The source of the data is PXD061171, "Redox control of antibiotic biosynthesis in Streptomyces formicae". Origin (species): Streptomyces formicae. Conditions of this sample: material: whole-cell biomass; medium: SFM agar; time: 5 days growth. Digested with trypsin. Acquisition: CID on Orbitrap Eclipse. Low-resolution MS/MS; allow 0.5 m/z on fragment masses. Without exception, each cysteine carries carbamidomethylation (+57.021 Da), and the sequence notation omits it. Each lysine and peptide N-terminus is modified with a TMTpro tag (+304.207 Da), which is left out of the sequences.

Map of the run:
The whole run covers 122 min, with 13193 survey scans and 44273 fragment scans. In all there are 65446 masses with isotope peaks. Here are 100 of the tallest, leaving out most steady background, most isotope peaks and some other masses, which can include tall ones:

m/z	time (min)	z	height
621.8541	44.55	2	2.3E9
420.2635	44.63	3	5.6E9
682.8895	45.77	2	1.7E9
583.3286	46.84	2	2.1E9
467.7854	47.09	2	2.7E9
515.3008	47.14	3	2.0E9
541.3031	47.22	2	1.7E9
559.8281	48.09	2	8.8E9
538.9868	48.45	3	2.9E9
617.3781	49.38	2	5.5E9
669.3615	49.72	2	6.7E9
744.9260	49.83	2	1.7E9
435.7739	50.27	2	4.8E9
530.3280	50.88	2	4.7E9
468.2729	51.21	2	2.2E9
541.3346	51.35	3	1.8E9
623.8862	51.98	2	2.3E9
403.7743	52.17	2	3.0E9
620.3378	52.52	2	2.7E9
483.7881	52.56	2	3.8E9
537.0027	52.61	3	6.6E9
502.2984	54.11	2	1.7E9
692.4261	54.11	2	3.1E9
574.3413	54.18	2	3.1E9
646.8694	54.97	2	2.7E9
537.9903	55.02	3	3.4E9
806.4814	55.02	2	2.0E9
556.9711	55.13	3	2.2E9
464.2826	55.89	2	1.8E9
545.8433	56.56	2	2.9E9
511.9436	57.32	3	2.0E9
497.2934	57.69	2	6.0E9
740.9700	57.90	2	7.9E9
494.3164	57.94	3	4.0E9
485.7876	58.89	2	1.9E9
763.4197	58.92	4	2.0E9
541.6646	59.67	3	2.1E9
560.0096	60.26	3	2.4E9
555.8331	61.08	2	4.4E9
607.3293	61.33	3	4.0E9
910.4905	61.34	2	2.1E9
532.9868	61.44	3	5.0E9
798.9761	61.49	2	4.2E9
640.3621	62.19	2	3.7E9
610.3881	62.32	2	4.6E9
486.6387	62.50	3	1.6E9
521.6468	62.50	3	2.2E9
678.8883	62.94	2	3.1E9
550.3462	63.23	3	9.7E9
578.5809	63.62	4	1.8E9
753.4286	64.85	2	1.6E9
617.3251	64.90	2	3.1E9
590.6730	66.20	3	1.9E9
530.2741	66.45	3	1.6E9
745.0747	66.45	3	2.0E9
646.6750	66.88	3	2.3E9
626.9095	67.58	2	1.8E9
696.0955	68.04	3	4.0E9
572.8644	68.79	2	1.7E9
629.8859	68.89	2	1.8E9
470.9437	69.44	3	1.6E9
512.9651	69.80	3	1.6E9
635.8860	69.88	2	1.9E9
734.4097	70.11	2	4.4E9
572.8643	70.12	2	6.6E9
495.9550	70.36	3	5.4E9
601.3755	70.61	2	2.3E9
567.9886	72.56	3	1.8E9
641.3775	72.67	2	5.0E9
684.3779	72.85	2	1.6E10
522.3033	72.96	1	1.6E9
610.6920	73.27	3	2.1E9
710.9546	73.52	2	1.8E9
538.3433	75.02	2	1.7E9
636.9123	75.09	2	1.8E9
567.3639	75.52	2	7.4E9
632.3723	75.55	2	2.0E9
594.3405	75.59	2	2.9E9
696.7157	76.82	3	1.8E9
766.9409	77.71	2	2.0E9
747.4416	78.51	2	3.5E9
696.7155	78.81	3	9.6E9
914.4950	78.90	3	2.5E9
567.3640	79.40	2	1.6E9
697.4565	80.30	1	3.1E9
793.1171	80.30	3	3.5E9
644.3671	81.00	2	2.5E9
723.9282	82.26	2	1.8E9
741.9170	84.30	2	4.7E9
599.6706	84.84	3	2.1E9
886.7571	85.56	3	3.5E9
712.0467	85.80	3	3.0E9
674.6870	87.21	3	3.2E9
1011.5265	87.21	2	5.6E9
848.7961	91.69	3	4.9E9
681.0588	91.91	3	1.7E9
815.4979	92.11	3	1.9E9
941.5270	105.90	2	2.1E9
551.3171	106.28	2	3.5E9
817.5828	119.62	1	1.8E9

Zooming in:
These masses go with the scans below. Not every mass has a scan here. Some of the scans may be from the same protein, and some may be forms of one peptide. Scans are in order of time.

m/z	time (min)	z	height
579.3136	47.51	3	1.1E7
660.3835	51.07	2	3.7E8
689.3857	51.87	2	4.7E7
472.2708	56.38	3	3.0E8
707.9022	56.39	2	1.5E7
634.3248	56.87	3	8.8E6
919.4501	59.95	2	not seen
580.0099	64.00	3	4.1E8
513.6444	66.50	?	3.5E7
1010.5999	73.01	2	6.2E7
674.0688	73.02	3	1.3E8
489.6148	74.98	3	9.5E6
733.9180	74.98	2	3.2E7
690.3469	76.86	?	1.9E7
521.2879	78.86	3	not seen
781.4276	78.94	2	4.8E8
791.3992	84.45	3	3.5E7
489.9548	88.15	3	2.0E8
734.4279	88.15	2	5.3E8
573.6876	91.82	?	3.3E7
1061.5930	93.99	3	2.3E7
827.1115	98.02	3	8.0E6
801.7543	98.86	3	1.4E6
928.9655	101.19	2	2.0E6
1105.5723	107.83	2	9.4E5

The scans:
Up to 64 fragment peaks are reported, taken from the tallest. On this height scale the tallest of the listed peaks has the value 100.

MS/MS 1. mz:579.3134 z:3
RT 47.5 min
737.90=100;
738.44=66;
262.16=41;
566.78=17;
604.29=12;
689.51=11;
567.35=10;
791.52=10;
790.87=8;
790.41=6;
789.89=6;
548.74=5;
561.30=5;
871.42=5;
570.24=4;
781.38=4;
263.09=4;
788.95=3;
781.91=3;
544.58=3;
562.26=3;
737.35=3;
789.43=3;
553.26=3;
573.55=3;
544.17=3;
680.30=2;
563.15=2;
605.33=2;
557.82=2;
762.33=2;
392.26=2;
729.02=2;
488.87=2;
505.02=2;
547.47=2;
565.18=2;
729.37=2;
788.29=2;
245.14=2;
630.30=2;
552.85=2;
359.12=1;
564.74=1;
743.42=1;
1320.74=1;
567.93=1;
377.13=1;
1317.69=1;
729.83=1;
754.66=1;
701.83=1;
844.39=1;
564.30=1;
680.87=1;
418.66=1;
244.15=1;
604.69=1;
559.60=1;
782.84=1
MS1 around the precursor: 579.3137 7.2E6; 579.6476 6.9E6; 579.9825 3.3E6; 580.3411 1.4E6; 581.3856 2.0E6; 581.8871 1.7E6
What it could be:
  SPDGTITLNRDSR (prob. 99%)
Fragment ions: b11^2 = 737.90 | y2 = 262.16 | y10^2 = 566.78 | b3 = 604.29 | b12^2 = 781.38 | p-18^3 = 573.55 | b10^2 = 680.30 | y10-18^2 = 557.82 | b5 = 762.33 | b1 = 392.26 | b11-18^2 = 729.02

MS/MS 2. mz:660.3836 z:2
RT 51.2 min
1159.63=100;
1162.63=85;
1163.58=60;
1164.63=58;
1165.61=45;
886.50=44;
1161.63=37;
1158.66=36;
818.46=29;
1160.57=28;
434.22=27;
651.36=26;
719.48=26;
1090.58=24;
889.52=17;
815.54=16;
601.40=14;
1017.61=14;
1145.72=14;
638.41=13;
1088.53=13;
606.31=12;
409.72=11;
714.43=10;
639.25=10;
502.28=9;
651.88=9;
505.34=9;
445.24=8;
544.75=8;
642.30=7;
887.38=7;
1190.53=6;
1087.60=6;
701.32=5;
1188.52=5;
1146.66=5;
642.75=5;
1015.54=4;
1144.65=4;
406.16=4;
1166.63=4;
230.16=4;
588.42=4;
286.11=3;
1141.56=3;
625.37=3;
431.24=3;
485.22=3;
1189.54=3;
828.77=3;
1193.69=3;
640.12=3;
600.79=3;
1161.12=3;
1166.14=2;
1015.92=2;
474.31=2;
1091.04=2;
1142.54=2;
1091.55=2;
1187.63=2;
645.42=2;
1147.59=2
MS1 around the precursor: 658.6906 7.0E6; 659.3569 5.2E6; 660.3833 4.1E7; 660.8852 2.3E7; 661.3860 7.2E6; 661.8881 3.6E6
What it could be:
  EATIVAQAGR (prob. 99%)
Fragment ions: y9 = 886.50 | b5 = 818.46 | b1 = 434.22 | p-18^2 = 651.36 | b4 = 719.48 | b6 = 889.52 | y8 = 815.54 | y6 = 601.40 | b7 = 1017.61 | b9 = 1145.72 | b8 = 1088.53 | b3 = 606.31 | y7 = 714.43 | y5 = 502.28 | b2 = 505.34 | y9 13C = 887.38 | b4-18 = 701.32 | b9 13C = 1146.66 | a1 = 406.16 | b3-18 = 588.42 | y3-17 = 286.11 | y4 = 431.24 | y5-17 = 485.22

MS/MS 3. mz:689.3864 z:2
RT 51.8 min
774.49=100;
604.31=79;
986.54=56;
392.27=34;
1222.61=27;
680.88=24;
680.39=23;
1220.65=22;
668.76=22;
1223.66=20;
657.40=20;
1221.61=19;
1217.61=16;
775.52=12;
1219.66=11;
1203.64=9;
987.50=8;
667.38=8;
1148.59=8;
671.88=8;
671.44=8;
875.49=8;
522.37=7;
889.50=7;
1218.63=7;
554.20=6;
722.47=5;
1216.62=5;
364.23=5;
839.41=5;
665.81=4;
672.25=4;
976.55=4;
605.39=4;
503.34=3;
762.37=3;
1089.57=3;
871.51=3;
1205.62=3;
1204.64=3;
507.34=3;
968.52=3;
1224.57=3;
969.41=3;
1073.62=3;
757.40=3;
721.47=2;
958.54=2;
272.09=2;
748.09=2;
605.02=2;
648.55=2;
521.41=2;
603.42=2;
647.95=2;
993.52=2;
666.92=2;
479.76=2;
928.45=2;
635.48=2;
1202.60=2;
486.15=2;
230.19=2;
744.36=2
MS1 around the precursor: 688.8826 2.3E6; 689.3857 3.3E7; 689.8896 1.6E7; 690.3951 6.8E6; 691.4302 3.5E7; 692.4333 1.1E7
Relative to scan 1, this peptide measures about 358.16 Da lighter. Recurring here: that scan's b1, b3 and b5.
What it could be:
  SPDGTITLNR (prob. 99%)
Fragment ions: y7 = 774.49 | b3 = 604.31 | y9 = 986.54 | b1 = 392.27 | p-18^2 = 680.39 | y7 13C = 775.52 | b9 = 1203.64 | y9 13C = 987.50 | b6 = 875.49 | y8 = 889.50 | a1 = 364.23 | b7 = 976.55 | y4 = 503.34 | b5 = 762.37 | b8 = 1089.57 | y8-18 = 871.51 | b9 13C = 1204.64 | y9-18 = 968.52 | y7-17 = 757.40 | b7-18 = 958.54 | y2-17 = 272.09 | b5-18 = 744.36

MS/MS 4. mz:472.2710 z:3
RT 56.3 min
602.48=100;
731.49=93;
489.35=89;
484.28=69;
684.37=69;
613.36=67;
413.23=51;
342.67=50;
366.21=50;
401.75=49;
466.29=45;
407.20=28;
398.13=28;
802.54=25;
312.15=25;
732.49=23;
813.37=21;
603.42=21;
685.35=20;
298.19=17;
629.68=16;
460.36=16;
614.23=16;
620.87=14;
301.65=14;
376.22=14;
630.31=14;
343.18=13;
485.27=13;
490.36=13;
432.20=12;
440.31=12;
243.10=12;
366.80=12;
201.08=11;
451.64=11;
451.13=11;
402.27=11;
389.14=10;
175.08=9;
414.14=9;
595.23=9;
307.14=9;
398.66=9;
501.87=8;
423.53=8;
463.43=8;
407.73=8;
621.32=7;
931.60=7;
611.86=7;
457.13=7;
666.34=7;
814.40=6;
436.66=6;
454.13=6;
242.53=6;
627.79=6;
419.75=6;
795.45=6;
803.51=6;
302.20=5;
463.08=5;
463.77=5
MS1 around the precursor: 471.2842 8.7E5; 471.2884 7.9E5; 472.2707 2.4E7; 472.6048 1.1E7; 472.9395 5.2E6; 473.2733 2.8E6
What it could be:
  ALLEAEATHR (prob. 99%)
Fragment ions: b3 = 602.48 | b4 = 731.49 | b2 = 489.35 | y4 = 484.28 | y6 = 684.37 | y5 = 613.36 | y3 = 413.23 | y6^2 = 342.67 | b4^2 = 366.21 | b5^2 = 401.75 | y7^2 = 407.20 | b5 = 802.54 | y2 = 312.15 | b4 13C = 732.49 | y7 = 813.37 | b3 13C = 603.42 | y6 13C = 685.35 | y5-18^2 = 298.19 | y5 13C = 614.23 | b9^2 = 620.87 | b1 = 376.22 | y4 13C = 485.27 | b2 13C = 490.36 | y1 = 175.08 | y3 13C = 414.14 | y5^2 = 307.14 | b7^2 = 501.87 | b6 = 931.60 | b9-18^2 = 611.86 | y6-18 = 666.34 | y7 13C = 814.40 | y7-18 = 795.45 | b5 13C = 803.51 | y8^2 = 463.77

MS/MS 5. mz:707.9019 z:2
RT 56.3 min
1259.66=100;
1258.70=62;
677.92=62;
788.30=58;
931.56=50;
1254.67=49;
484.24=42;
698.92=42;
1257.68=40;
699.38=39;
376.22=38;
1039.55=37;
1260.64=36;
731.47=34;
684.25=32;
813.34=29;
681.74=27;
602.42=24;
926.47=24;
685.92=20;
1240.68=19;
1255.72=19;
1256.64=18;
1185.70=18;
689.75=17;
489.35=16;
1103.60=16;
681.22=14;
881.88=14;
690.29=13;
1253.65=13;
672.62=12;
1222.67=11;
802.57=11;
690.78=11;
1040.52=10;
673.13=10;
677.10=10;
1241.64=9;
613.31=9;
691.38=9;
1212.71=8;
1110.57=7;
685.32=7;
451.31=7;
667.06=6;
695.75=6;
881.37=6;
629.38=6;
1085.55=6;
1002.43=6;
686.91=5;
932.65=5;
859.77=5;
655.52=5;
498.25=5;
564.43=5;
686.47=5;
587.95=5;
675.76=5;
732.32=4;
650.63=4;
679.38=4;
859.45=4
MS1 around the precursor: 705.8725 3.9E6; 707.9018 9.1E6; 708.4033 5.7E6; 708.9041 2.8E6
Same neutral mass as scan 4, at another charge and at about the same time. Shared peaks include scan 4's b3, b4, b5, b6, y4, y5, y6 and y7.
What it could be:
  ALLEAEATHR (prob. 99%)
Fragment ions: b6 = 931.56 | y4 = 484.24 | p-18^2 = 698.92 | b1 = 376.22 | y9 = 1039.55 | b4 = 731.47 | y6 = 684.25 | y7 = 813.34 | b3 = 602.42 | y8 = 926.47 | b9 = 1240.68 | b2 = 489.35 | b8 = 1103.60 | b9-18 = 1222.67 | b5 = 802.57 | y9 13C = 1040.52 | b9 13C = 1241.64 | y5 = 613.31 | a9 = 1212.71 | y6 13C = 685.32 | b8-18 = 1085.55 | b7 = 1002.43 | b6 13C = 932.65 | b4 13C = 732.32

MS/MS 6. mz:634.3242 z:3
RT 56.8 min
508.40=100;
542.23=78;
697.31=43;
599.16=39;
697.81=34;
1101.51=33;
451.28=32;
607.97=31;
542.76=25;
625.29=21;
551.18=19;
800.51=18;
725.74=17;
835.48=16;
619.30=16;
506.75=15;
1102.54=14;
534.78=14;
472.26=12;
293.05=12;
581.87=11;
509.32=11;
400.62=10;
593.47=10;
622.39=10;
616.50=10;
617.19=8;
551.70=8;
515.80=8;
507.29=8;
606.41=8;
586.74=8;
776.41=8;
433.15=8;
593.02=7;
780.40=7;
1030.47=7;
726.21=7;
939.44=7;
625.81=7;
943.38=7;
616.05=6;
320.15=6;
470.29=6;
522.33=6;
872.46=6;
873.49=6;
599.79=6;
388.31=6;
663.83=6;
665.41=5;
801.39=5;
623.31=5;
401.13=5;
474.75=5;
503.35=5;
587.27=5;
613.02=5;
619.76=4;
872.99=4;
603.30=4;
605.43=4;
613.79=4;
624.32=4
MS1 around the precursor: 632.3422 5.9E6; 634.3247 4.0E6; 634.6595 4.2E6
What it could be:
  M[Oxidation]NVDYSAYEGK (prob. 99%)
Fragment ions: y2 = 508.40 | b7-18^2 = 542.23 | b9^2 = 697.31 | b7 = 1101.51 | y1 = 451.28 | b7^2 = 551.18 | y4 = 800.51 | y10^2 or b10^2 = 725.74 | y8^2 or y3-18 = 619.30 | b6-18^2 = 506.75 | b7 13C = 1102.54 | b5^2 = 472.26 | y2 13C = 509.32 | b6^2 = 515.80 | b4 = 780.40 | b6 = 1030.47 | b5 = 943.38 | b3 = 665.41 | y4 13C = 801.39

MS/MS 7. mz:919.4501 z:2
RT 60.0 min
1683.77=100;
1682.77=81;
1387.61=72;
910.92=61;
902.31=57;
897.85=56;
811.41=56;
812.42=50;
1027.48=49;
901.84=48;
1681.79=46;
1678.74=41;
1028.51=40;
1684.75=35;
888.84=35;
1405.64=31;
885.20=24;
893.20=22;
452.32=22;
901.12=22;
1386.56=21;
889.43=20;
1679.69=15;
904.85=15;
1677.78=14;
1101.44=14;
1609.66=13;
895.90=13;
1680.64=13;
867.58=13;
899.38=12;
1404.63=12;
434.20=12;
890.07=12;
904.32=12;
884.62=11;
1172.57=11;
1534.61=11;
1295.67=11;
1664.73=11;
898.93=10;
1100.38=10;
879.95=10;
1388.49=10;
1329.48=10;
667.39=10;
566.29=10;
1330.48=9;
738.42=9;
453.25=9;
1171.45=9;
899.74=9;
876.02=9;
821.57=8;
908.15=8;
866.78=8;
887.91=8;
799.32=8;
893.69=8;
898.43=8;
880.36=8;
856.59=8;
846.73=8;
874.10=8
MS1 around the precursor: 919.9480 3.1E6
What it could be:
  FGGTASSDTFETGTR (prob. 99%)
Fragment ions: p-18^2 = 910.92 | y7 = 811.41 | b8 = 1027.48 | b8 13C = 1028.51 | b1 = 452.32 | y14 = 1386.56 | b11 = 1404.63 | y4 = 434.20 | y10 = 1100.38 | y13 = 1329.48 | b4 = 667.39 | b3 = 566.29 | y13 13C = 1330.48 | b5 = 738.42 | b1 13C = 453.25 | y11 = 1171.45

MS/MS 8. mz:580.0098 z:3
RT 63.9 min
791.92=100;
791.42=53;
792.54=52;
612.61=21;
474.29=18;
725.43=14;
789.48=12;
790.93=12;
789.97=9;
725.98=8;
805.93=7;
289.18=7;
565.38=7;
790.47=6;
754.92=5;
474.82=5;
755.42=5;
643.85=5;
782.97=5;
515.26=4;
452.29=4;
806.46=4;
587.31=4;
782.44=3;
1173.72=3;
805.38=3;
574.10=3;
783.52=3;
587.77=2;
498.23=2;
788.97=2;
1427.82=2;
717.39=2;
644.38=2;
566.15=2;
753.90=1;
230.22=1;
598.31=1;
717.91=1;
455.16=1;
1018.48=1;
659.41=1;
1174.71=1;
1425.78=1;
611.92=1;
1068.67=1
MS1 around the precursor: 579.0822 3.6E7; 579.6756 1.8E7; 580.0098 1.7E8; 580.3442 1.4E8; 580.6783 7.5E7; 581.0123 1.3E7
What it could be:
  FLPEKPEGGR (prob. 99%)
Fragment ions: b4 = 791.42 | b5^2 = 612.61 | y6^2 = 474.29 | b7^2 = 725.43 | y3 = 289.18 | b2 = 565.38 | y9^2 = 643.85 | y5 = 515.26 | b1 = 452.29 | y8^2 = 587.31 | b9^2 = 782.44 | y8 = 1173.72 | p-18^3 = 574.10 | y5-17 = 498.23 | y8 13C = 1174.71

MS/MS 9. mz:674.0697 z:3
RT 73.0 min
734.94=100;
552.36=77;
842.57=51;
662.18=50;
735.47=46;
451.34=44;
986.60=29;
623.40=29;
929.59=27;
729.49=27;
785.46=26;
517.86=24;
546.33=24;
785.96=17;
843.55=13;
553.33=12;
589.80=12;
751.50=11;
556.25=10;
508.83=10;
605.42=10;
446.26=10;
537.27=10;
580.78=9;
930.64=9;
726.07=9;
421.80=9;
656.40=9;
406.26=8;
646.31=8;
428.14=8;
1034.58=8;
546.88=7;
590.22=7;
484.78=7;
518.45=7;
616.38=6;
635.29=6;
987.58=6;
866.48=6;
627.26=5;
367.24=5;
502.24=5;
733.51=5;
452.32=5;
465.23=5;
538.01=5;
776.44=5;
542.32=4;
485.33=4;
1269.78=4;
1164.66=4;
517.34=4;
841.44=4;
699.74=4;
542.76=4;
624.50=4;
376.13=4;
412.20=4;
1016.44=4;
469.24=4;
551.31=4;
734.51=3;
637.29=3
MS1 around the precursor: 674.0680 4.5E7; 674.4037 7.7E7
What it could be:
  TPLIISGPADQATK (prob. 99%)
Fragment ions: b12^2 = 734.94 | y2 = 552.36 | b5 = 842.57 | y1 = 451.34 | b7 = 986.60 | y3 = 623.40 | b6 = 929.59 | b4 = 729.49 | b13^2 = 785.46 | y7^2 = 517.86 | y8^2 = 546.33 | b5 13C = 843.55 | y2 13C = 553.33 | y9^2 = 589.80 | y4 = 751.50 | y7-18^2 = 508.83 | y3-18 = 605.42 | y8-18^2 = 537.27 | y9-18^2 = 580.78 | b6 13C = 930.64 | b12-18^2 = 726.07 | b5^2 = 421.80 | b1 = 406.26 | y10^2 = 646.31 | y7 = 1034.58 | b7-18^2 = 484.78 | b3 = 616.38 | b7 13C = 987.58 | y5 = 866.48 | y4-18 = 733.51 | y1 13C = 452.32 | b13-18^2 = 776.44 | b8^2 = 542.32 | b10 = 1269.78 | y3 13C = 624.50 | y6^2 = 469.24

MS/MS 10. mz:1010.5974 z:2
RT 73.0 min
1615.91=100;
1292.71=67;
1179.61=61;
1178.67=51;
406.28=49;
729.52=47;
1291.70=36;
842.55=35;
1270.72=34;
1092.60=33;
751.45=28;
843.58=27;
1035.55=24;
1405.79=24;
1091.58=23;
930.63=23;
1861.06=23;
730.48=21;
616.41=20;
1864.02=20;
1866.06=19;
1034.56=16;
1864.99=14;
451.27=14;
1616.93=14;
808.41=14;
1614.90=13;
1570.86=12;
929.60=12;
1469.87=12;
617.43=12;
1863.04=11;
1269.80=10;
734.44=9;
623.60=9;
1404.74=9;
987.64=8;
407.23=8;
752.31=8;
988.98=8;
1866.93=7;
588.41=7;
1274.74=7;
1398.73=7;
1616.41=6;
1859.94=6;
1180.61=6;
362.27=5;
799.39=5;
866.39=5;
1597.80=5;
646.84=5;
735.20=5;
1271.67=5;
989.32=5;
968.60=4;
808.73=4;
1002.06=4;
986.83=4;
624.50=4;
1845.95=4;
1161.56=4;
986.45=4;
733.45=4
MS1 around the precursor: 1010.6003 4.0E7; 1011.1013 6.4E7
The same neutral mass as scan 9, at another charge and at about the same time. Shared peaks include that scan's b4, b5, b6, b10, y1, y4, y5 and y7.
What it could be:
  TPLIISGPADQATK (prob. 99%)
Fragment ions: y9 = 1178.67 | b1 = 406.28 | b4 = 729.52 | y10 = 1291.70 | b5 = 842.55 | y4 = 751.45 | y8 = 1091.58 | b4 13C = 730.48 | b3 = 616.41 | y7 = 1034.56 | y1 = 451.27 | y13^2 = 808.41 | y13 = 1614.90 | b6 = 929.60 | b10 = 1269.80 | y4-17 = 734.44 | y11 = 1404.74 | b1 13C = 407.23 | y4 13C = 752.31 | a3 = 588.41 | y10-17 = 1274.74 | y5 = 866.39 | y13-17 = 1597.80 | y10^2 = 646.84 | b7-18 = 968.60 | y9-17 = 1161.56 | y4-18 = 733.45

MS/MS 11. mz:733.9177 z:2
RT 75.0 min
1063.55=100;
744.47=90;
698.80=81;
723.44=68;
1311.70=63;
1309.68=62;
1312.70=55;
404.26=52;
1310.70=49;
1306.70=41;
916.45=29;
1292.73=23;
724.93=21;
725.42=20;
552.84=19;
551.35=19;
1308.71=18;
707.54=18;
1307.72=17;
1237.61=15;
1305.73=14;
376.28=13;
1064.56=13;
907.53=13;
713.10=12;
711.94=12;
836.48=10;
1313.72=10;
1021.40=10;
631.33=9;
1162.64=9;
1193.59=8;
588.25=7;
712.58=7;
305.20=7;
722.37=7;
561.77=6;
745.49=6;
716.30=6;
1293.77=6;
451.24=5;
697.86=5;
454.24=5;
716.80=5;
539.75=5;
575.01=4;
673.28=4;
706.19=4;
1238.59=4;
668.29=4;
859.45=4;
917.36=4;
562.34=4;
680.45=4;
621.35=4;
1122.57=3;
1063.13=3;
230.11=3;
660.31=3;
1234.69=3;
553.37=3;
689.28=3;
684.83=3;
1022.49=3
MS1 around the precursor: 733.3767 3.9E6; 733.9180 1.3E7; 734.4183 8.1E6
What it could be:
  VFGDIANTAVR (prob. 99%)
Fragment ions: y10 = 1063.55 | y7 = 744.47 | b4 = 723.44 | b1 = 404.26 | y9 = 916.45 | b10 = 1292.73 | p-18^2 = 724.93 | b2 = 551.35 | a1 = 376.28 | y10 13C = 1064.56 | b6 = 907.53 | b5 = 836.48 | y6 = 631.33 | b9 = 1193.59 | y7 13C = 745.49 | b10 13C = 1293.77 | y8 = 859.45 | y9 13C = 917.36 | b8 = 1122.57

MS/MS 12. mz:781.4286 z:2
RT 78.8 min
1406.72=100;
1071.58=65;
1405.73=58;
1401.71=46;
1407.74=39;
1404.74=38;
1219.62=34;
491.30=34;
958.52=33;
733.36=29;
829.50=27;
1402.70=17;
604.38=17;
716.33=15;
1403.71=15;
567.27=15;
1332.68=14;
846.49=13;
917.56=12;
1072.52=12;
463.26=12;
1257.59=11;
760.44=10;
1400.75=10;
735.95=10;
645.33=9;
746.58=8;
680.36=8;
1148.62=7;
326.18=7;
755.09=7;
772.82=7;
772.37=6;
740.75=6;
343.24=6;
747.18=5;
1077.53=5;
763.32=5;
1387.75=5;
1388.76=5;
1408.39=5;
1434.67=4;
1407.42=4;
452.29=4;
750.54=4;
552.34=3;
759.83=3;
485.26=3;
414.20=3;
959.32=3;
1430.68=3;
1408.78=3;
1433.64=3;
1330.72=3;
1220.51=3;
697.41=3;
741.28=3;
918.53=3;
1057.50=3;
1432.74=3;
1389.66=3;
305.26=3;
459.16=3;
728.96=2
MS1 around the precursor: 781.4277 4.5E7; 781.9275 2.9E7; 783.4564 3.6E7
What it could be:
  WIEIACAAPAR (prob. 99%)
Fragment ions: y10 = 1071.58 | b8 = 1219.62 | b1 = 491.30 | y9 = 958.52 | b3 = 733.36 | y8 = 829.50 | b2 = 604.38 | y7 = 716.33 | b4 = 846.49 | b5 = 917.56 | y10 13C = 1072.52 | a1 = 463.26 | y6 = 645.33 | b7 = 1148.62 | y3-17 = 326.18 | y3 = 343.24 | b6 = 1077.53 | b10 = 1387.75 | b10 13C = 1388.76 | y5 = 485.26 | y4 = 414.20 | y9 13C = 959.32 | b8 13C = 1220.51 | b5 13C = 918.53

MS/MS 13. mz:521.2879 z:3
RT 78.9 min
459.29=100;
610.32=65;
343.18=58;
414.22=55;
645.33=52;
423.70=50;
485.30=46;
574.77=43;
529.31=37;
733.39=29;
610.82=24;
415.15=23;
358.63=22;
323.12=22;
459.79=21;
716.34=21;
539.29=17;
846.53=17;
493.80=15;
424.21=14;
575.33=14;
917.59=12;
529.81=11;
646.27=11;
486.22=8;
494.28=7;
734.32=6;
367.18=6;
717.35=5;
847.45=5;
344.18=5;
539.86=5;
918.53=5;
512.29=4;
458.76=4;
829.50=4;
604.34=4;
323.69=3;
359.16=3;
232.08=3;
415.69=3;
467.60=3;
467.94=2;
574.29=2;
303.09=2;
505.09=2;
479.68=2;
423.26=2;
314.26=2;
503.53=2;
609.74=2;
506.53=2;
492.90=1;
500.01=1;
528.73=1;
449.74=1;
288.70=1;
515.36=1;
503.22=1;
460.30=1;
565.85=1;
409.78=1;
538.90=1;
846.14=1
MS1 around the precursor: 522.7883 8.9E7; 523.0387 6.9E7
Same neutral mass as scan 12, in a different charge state and at about the same time. Shared peaks include that scan's b4, b5, y3, y4, y5, y6, y7 and y8.
What it could be:
  WIEIACAAPAR (prob. 99%)
Fragment ions: b5^2 = 459.29 | b8^2 = 610.32 | y3 = 343.18 | y4 = 414.22 | y6 = 645.33 | y5 = 485.30 | b7^2 = 574.77 | b3 = 733.39 | y7^2 = 358.63 | y6^2 = 323.12 | y7 = 716.34 | b6^2 = 539.29 | b4 = 846.53 | b5 = 917.59 | y6 13C = 646.27 | y5 13C = 486.22 | b3 13C = 734.32 | y7 13C = 717.35 | b4 13C = 847.45 | b5 13C = 918.53 | y8 = 829.50 | b2 = 604.34 | y9^2 = 479.68

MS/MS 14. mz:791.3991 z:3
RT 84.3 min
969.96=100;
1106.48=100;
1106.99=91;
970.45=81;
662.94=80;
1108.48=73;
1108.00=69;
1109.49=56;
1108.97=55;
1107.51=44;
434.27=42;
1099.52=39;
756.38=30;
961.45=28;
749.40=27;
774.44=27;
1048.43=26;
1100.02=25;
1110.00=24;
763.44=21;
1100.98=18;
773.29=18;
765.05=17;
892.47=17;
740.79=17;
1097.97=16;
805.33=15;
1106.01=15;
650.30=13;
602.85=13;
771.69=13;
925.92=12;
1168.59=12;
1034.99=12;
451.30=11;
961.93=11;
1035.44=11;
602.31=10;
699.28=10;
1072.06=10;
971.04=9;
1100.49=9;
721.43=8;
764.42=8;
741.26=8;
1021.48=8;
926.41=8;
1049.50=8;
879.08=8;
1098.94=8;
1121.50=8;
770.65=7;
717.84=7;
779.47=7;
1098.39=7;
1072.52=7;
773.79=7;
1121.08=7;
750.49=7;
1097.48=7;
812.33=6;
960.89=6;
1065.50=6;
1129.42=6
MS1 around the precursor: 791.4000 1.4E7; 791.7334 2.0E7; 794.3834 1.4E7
What it could be:
  EPAFPSDRFEELGAAFER (prob. 99%)
Fragment ions: y17^2 = 969.96 | y11^2 = 662.94 | b1 = 434.27 | b17^2 = 1099.52 | b4 = 749.40 | b7 = 1048.43 | y7 = 763.44 | y8 = 892.47 | b10^2 = 740.79 | b11^2 = 805.33 | y6 = 650.30 | b8^2 = 602.85 | b14^2 = 925.92 | y10 = 1168.59 | b16^2 = 1034.99 | y3 = 451.30 | b3 = 602.31 | a4 = 721.43 | y7 13C = 764.42 | y9 = 1021.48 | b7 13C = 1049.50 | b4 13C = 750.49 | y14^2 = 812.33

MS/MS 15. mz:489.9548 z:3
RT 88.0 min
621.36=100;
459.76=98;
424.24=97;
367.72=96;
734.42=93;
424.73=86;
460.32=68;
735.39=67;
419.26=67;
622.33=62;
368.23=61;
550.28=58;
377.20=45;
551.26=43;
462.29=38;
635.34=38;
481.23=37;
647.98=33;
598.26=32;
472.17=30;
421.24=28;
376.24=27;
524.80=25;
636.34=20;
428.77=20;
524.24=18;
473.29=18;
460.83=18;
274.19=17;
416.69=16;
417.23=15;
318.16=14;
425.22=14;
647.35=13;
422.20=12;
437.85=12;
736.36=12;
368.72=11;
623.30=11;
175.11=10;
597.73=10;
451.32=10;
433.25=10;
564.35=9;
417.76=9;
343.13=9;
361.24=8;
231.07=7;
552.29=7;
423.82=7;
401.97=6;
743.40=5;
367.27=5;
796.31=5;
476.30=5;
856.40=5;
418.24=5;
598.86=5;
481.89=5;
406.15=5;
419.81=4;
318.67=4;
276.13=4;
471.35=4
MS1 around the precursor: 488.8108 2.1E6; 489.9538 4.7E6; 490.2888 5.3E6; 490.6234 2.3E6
What it could be:
  STAAVIAEFVR (prob. 99%)
Fragment ions: y5 = 621.36 | b7^2 = 459.76 | b6^2 = 424.24 | y6^2 or b5^2 = 367.72 | y6 or b5 = 734.42 | y4 = 550.28 | b4 = 635.34 | b9^2 = 598.26 | y3 = 421.24 | b8^2 = 524.80 | b4 13C = 636.34 | y2 = 274.19 | y7^2 = 417.23 | b10^2 = 647.35 | y1 = 175.11 | b3 = 564.35

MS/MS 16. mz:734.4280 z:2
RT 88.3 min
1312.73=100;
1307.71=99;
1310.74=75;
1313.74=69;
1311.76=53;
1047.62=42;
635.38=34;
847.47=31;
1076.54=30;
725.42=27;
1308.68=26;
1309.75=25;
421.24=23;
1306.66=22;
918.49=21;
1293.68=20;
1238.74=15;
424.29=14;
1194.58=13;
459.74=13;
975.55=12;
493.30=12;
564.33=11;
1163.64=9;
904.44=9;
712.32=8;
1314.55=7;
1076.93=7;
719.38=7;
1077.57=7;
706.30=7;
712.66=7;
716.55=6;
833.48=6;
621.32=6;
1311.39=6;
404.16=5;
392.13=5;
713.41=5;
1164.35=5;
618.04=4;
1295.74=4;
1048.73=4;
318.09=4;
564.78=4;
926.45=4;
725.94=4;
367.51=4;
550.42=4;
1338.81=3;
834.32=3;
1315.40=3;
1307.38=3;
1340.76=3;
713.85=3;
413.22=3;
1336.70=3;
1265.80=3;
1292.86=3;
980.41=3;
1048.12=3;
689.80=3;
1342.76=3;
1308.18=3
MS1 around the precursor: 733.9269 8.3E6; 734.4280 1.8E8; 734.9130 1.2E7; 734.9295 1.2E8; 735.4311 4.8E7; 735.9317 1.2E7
The same neutral mass as scan 15, in a different charge state and at about the same time. Recurring here: that scan's b3, b4, y3 and y5.
What it could be:
  STAAVIAEFVR (prob. 99%)
Fragment ions: b8 = 1047.62 | b4 = 635.38 | b6 = 847.47 | y10 = 1076.54 | p-18^2 = 725.42 | y3 = 421.24 | b7 = 918.49 | b10 = 1293.68 | b9 = 1194.58 | y9 = 975.55 | b2 = 493.30 | b3 = 564.33 | y8 = 904.44 | y7 = 833.48 | y5 = 621.32 | y3-17 = 404.16 | b1 = 392.13 | y7 13C = 834.32 | a10 = 1265.80

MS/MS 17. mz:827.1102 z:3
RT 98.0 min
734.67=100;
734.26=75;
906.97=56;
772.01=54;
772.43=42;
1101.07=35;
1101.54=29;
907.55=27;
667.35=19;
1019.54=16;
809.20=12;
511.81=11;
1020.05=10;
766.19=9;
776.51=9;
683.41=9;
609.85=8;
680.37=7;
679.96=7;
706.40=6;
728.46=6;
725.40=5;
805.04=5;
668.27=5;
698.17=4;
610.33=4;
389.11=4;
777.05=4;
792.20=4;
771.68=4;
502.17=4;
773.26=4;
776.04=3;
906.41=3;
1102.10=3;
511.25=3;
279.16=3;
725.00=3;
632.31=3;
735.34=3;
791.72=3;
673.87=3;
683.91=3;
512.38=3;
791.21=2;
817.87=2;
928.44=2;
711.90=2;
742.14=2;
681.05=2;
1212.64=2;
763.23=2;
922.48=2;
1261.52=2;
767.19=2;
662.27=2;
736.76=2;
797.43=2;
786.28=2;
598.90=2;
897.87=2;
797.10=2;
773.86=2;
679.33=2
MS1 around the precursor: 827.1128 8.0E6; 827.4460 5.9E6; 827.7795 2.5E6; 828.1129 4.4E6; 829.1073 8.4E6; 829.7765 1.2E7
What it could be:
  DKGLPVFGETCPQYLF (prob. 99%)
Fragment ions: b11^2 = 906.97 | b14^2 = 1101.07 | y5 = 667.35 | b13^2 = 1019.54 | y6-18 = 809.20 | b4^2 = 511.81 | b9^2 = 776.51 | b7^2 = 683.41 | b6^2 = 609.85 | y5 13C = 668.27 | y2 = 279.16 | y7 = 928.44 | b8^2 = 711.90 | y10 = 1261.52

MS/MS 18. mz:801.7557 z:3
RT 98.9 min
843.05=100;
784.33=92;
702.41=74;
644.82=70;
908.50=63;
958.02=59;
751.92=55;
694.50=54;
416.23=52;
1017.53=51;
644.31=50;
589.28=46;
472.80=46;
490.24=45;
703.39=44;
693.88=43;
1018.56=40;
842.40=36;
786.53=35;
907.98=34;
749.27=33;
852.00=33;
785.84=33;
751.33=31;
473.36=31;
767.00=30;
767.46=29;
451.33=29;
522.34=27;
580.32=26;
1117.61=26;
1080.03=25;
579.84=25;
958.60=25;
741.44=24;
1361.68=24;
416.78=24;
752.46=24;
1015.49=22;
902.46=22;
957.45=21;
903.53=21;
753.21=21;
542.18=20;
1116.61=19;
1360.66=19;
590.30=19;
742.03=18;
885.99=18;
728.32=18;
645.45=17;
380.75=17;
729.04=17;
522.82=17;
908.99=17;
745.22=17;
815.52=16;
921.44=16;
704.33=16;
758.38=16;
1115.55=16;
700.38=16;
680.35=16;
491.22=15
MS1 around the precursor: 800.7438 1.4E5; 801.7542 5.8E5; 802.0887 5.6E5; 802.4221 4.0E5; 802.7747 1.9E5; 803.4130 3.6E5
What it could be:
  GHNFAIVDEVDSILVDEAR (prob. 99%)
Fragment ions: y6 = 702.41 | b9^2 = 644.82 | b5^2 = 416.23 | y9 = 1017.53 | y5 = 589.28 | b6^2 = 472.80 | y4 = 490.24 | y6 13C = 703.39 | b10^2 = 693.88 | y9 13C = 1018.56 | b14^2 = 907.98 | b11^2 = 751.33 | b7^2 = 522.34 | b17^2 = 1080.03 | b8^2 = 579.84 | b16^2 or a7 = 1015.49 | y8 = 902.46 | b15^2 = 957.45 | y10 = 1116.61 | y12 = 1360.66 | y5 13C = 590.30 | b4^2 = 380.75 | y7 = 815.52 | b18^2 = 1115.55 | y4 13C = 491.22

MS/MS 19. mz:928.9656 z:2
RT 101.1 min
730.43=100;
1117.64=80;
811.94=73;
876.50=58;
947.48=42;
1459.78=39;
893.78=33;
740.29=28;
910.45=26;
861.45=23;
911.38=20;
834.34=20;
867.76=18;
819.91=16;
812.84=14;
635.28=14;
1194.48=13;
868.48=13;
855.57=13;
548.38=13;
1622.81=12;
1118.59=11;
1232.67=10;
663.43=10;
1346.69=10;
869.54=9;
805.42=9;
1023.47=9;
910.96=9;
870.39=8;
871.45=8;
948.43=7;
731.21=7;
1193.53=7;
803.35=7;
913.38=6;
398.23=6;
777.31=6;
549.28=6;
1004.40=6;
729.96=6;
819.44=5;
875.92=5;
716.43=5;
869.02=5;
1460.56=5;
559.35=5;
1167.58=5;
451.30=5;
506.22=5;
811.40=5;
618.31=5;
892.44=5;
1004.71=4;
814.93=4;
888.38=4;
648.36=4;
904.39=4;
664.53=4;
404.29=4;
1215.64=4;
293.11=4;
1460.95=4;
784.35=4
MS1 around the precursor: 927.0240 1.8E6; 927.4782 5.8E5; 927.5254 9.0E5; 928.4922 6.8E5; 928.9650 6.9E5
What it could be:
  VEDWLGIDNLYES (prob. 99%)
Fragment ions: b7 = 1117.64 | b5 = 947.48 | b10 = 1459.78 | y6 = 740.29 | y8 = 910.45 | b4 = 834.34 | b11 = 1622.81 | b7 13C = 1118.59 | b8 = 1232.67 | b9 = 1346.69 | y9 = 1023.47 | b5 13C = 948.43 | y3 = 398.23 | b6 = 1004.40 | y8-18 = 892.44 | b3 = 648.36 | b1 = 404.29 | b8-17 = 1215.64

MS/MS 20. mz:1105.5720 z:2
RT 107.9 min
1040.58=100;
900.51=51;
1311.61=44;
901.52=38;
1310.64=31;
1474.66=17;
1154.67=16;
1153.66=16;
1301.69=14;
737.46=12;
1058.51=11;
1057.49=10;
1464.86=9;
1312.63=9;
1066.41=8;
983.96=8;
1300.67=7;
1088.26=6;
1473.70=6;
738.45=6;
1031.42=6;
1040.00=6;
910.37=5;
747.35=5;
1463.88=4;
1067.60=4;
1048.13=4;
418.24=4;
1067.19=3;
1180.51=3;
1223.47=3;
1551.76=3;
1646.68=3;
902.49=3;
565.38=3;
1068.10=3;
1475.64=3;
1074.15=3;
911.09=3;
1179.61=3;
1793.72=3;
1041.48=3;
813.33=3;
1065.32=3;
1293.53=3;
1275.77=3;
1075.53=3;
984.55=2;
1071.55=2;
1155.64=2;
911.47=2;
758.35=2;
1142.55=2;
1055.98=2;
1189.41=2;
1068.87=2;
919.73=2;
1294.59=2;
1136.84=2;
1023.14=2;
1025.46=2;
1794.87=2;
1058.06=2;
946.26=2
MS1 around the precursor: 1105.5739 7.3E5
What it could be:
  LFTAYPGVFYSDDGQIL (prob. 90%)
Fragment ions: b5 = 900.51 | b5 13C = 901.52 | y12 = 1310.64 | b8 = 1153.66 | b4 = 737.46 | y9 = 1057.49 | b9 = 1300.67 | y13 = 1473.70 | b4 13C = 738.45 | y8 = 910.37 | y7 = 747.35 | b10 = 1463.88 | b1 = 418.24 | b2 = 565.38 | y12-17 = 1293.53 | y12-17 13C = 1294.59

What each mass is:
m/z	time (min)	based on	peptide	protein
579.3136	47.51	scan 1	SPDGTITLNRDSR	TerD domain-containing protein (A0A291QH69)
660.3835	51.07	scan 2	EATIVAQAGR	secA
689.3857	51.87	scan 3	SPDGTITLNR	TerD domain-containing protein (A0A291QH69)
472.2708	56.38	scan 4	ALLEAEATHR	D-hydantoinase (A0A291QJ36)
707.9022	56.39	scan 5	ALLEAEATHR	D-hydantoinase (A0A291QJ36)
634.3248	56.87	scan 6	M[Oxidation]NVDYSAYEGK	D-hydantoinase (A0A291QJ36)
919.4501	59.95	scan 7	FGGTASSDTFETGTR	D-hydantoinase (A0A291QJ36)
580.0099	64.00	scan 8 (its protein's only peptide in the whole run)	FLPEKPEGGR	Secreted protein (A0A291QI61) (rests on one peptide)
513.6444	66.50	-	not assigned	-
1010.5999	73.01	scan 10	TPLIISGPADQATK	secA
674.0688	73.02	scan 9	TPLIISGPADQATK	secA
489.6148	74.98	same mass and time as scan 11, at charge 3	VFGDIANTAVR	TerD domain-containing protein (A0A291QH69)
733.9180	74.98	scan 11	VFGDIANTAVR	TerD domain-containing protein (A0A291QH69)
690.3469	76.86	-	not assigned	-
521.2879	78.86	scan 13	WIEIACAAPAR	D-hydantoinase (A0A291QJ36)
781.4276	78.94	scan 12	WIEIACAAPAR	D-hydantoinase (A0A291QJ36)
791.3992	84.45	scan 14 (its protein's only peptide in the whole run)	EPAFPSDRFEELGAAFER	Putative aminoglycoside acetyltransferase (A0A291Q5T8) (rests on one peptide)
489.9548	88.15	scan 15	STAAVIAEFVR	TerD domain-containing protein (A0A291QH69)
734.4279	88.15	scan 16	STAAVIAEFVR	TerD domain-containing protein (A0A291QH69)
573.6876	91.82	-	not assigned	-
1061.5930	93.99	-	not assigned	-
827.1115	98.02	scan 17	DKGLPVFGETCPQYLF	D-hydantoinase (A0A291QJ36)
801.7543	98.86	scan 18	GHNFAIVDEVDSILVDEAR	secA
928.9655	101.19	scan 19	VEDWLGIDNLYES	secA
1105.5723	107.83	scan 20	LFTAYPGVFYSDDGQIL	D-hydantoinase (A0A291QJ36)

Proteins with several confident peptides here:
- Scans 1, 3, 11, 15 and 16: 4 peptides of TerD domain-containing protein (KY5_5934c, A0A291QH69). These scans cover residues 55-67, 106-116 and 135-145 of its 175 residues.
- Scans 2, 9, 10, 18 and 19: 4 peptides of Protein translocase subunit SecA (secA, A0A291Q9L4). These scans cover residues 200-232, 281-293 and 485-494 of its 945 residues.
- Scans 4, 5, 6, 7, 12, 13, 17 and 20: 6 peptides of D-hydantoinase (KY5_6703, A0A291QJ36). These scans cover residues 69-83, 154-170, 217-226, 257-272, 366-376 and 413-423 of its 464 residues.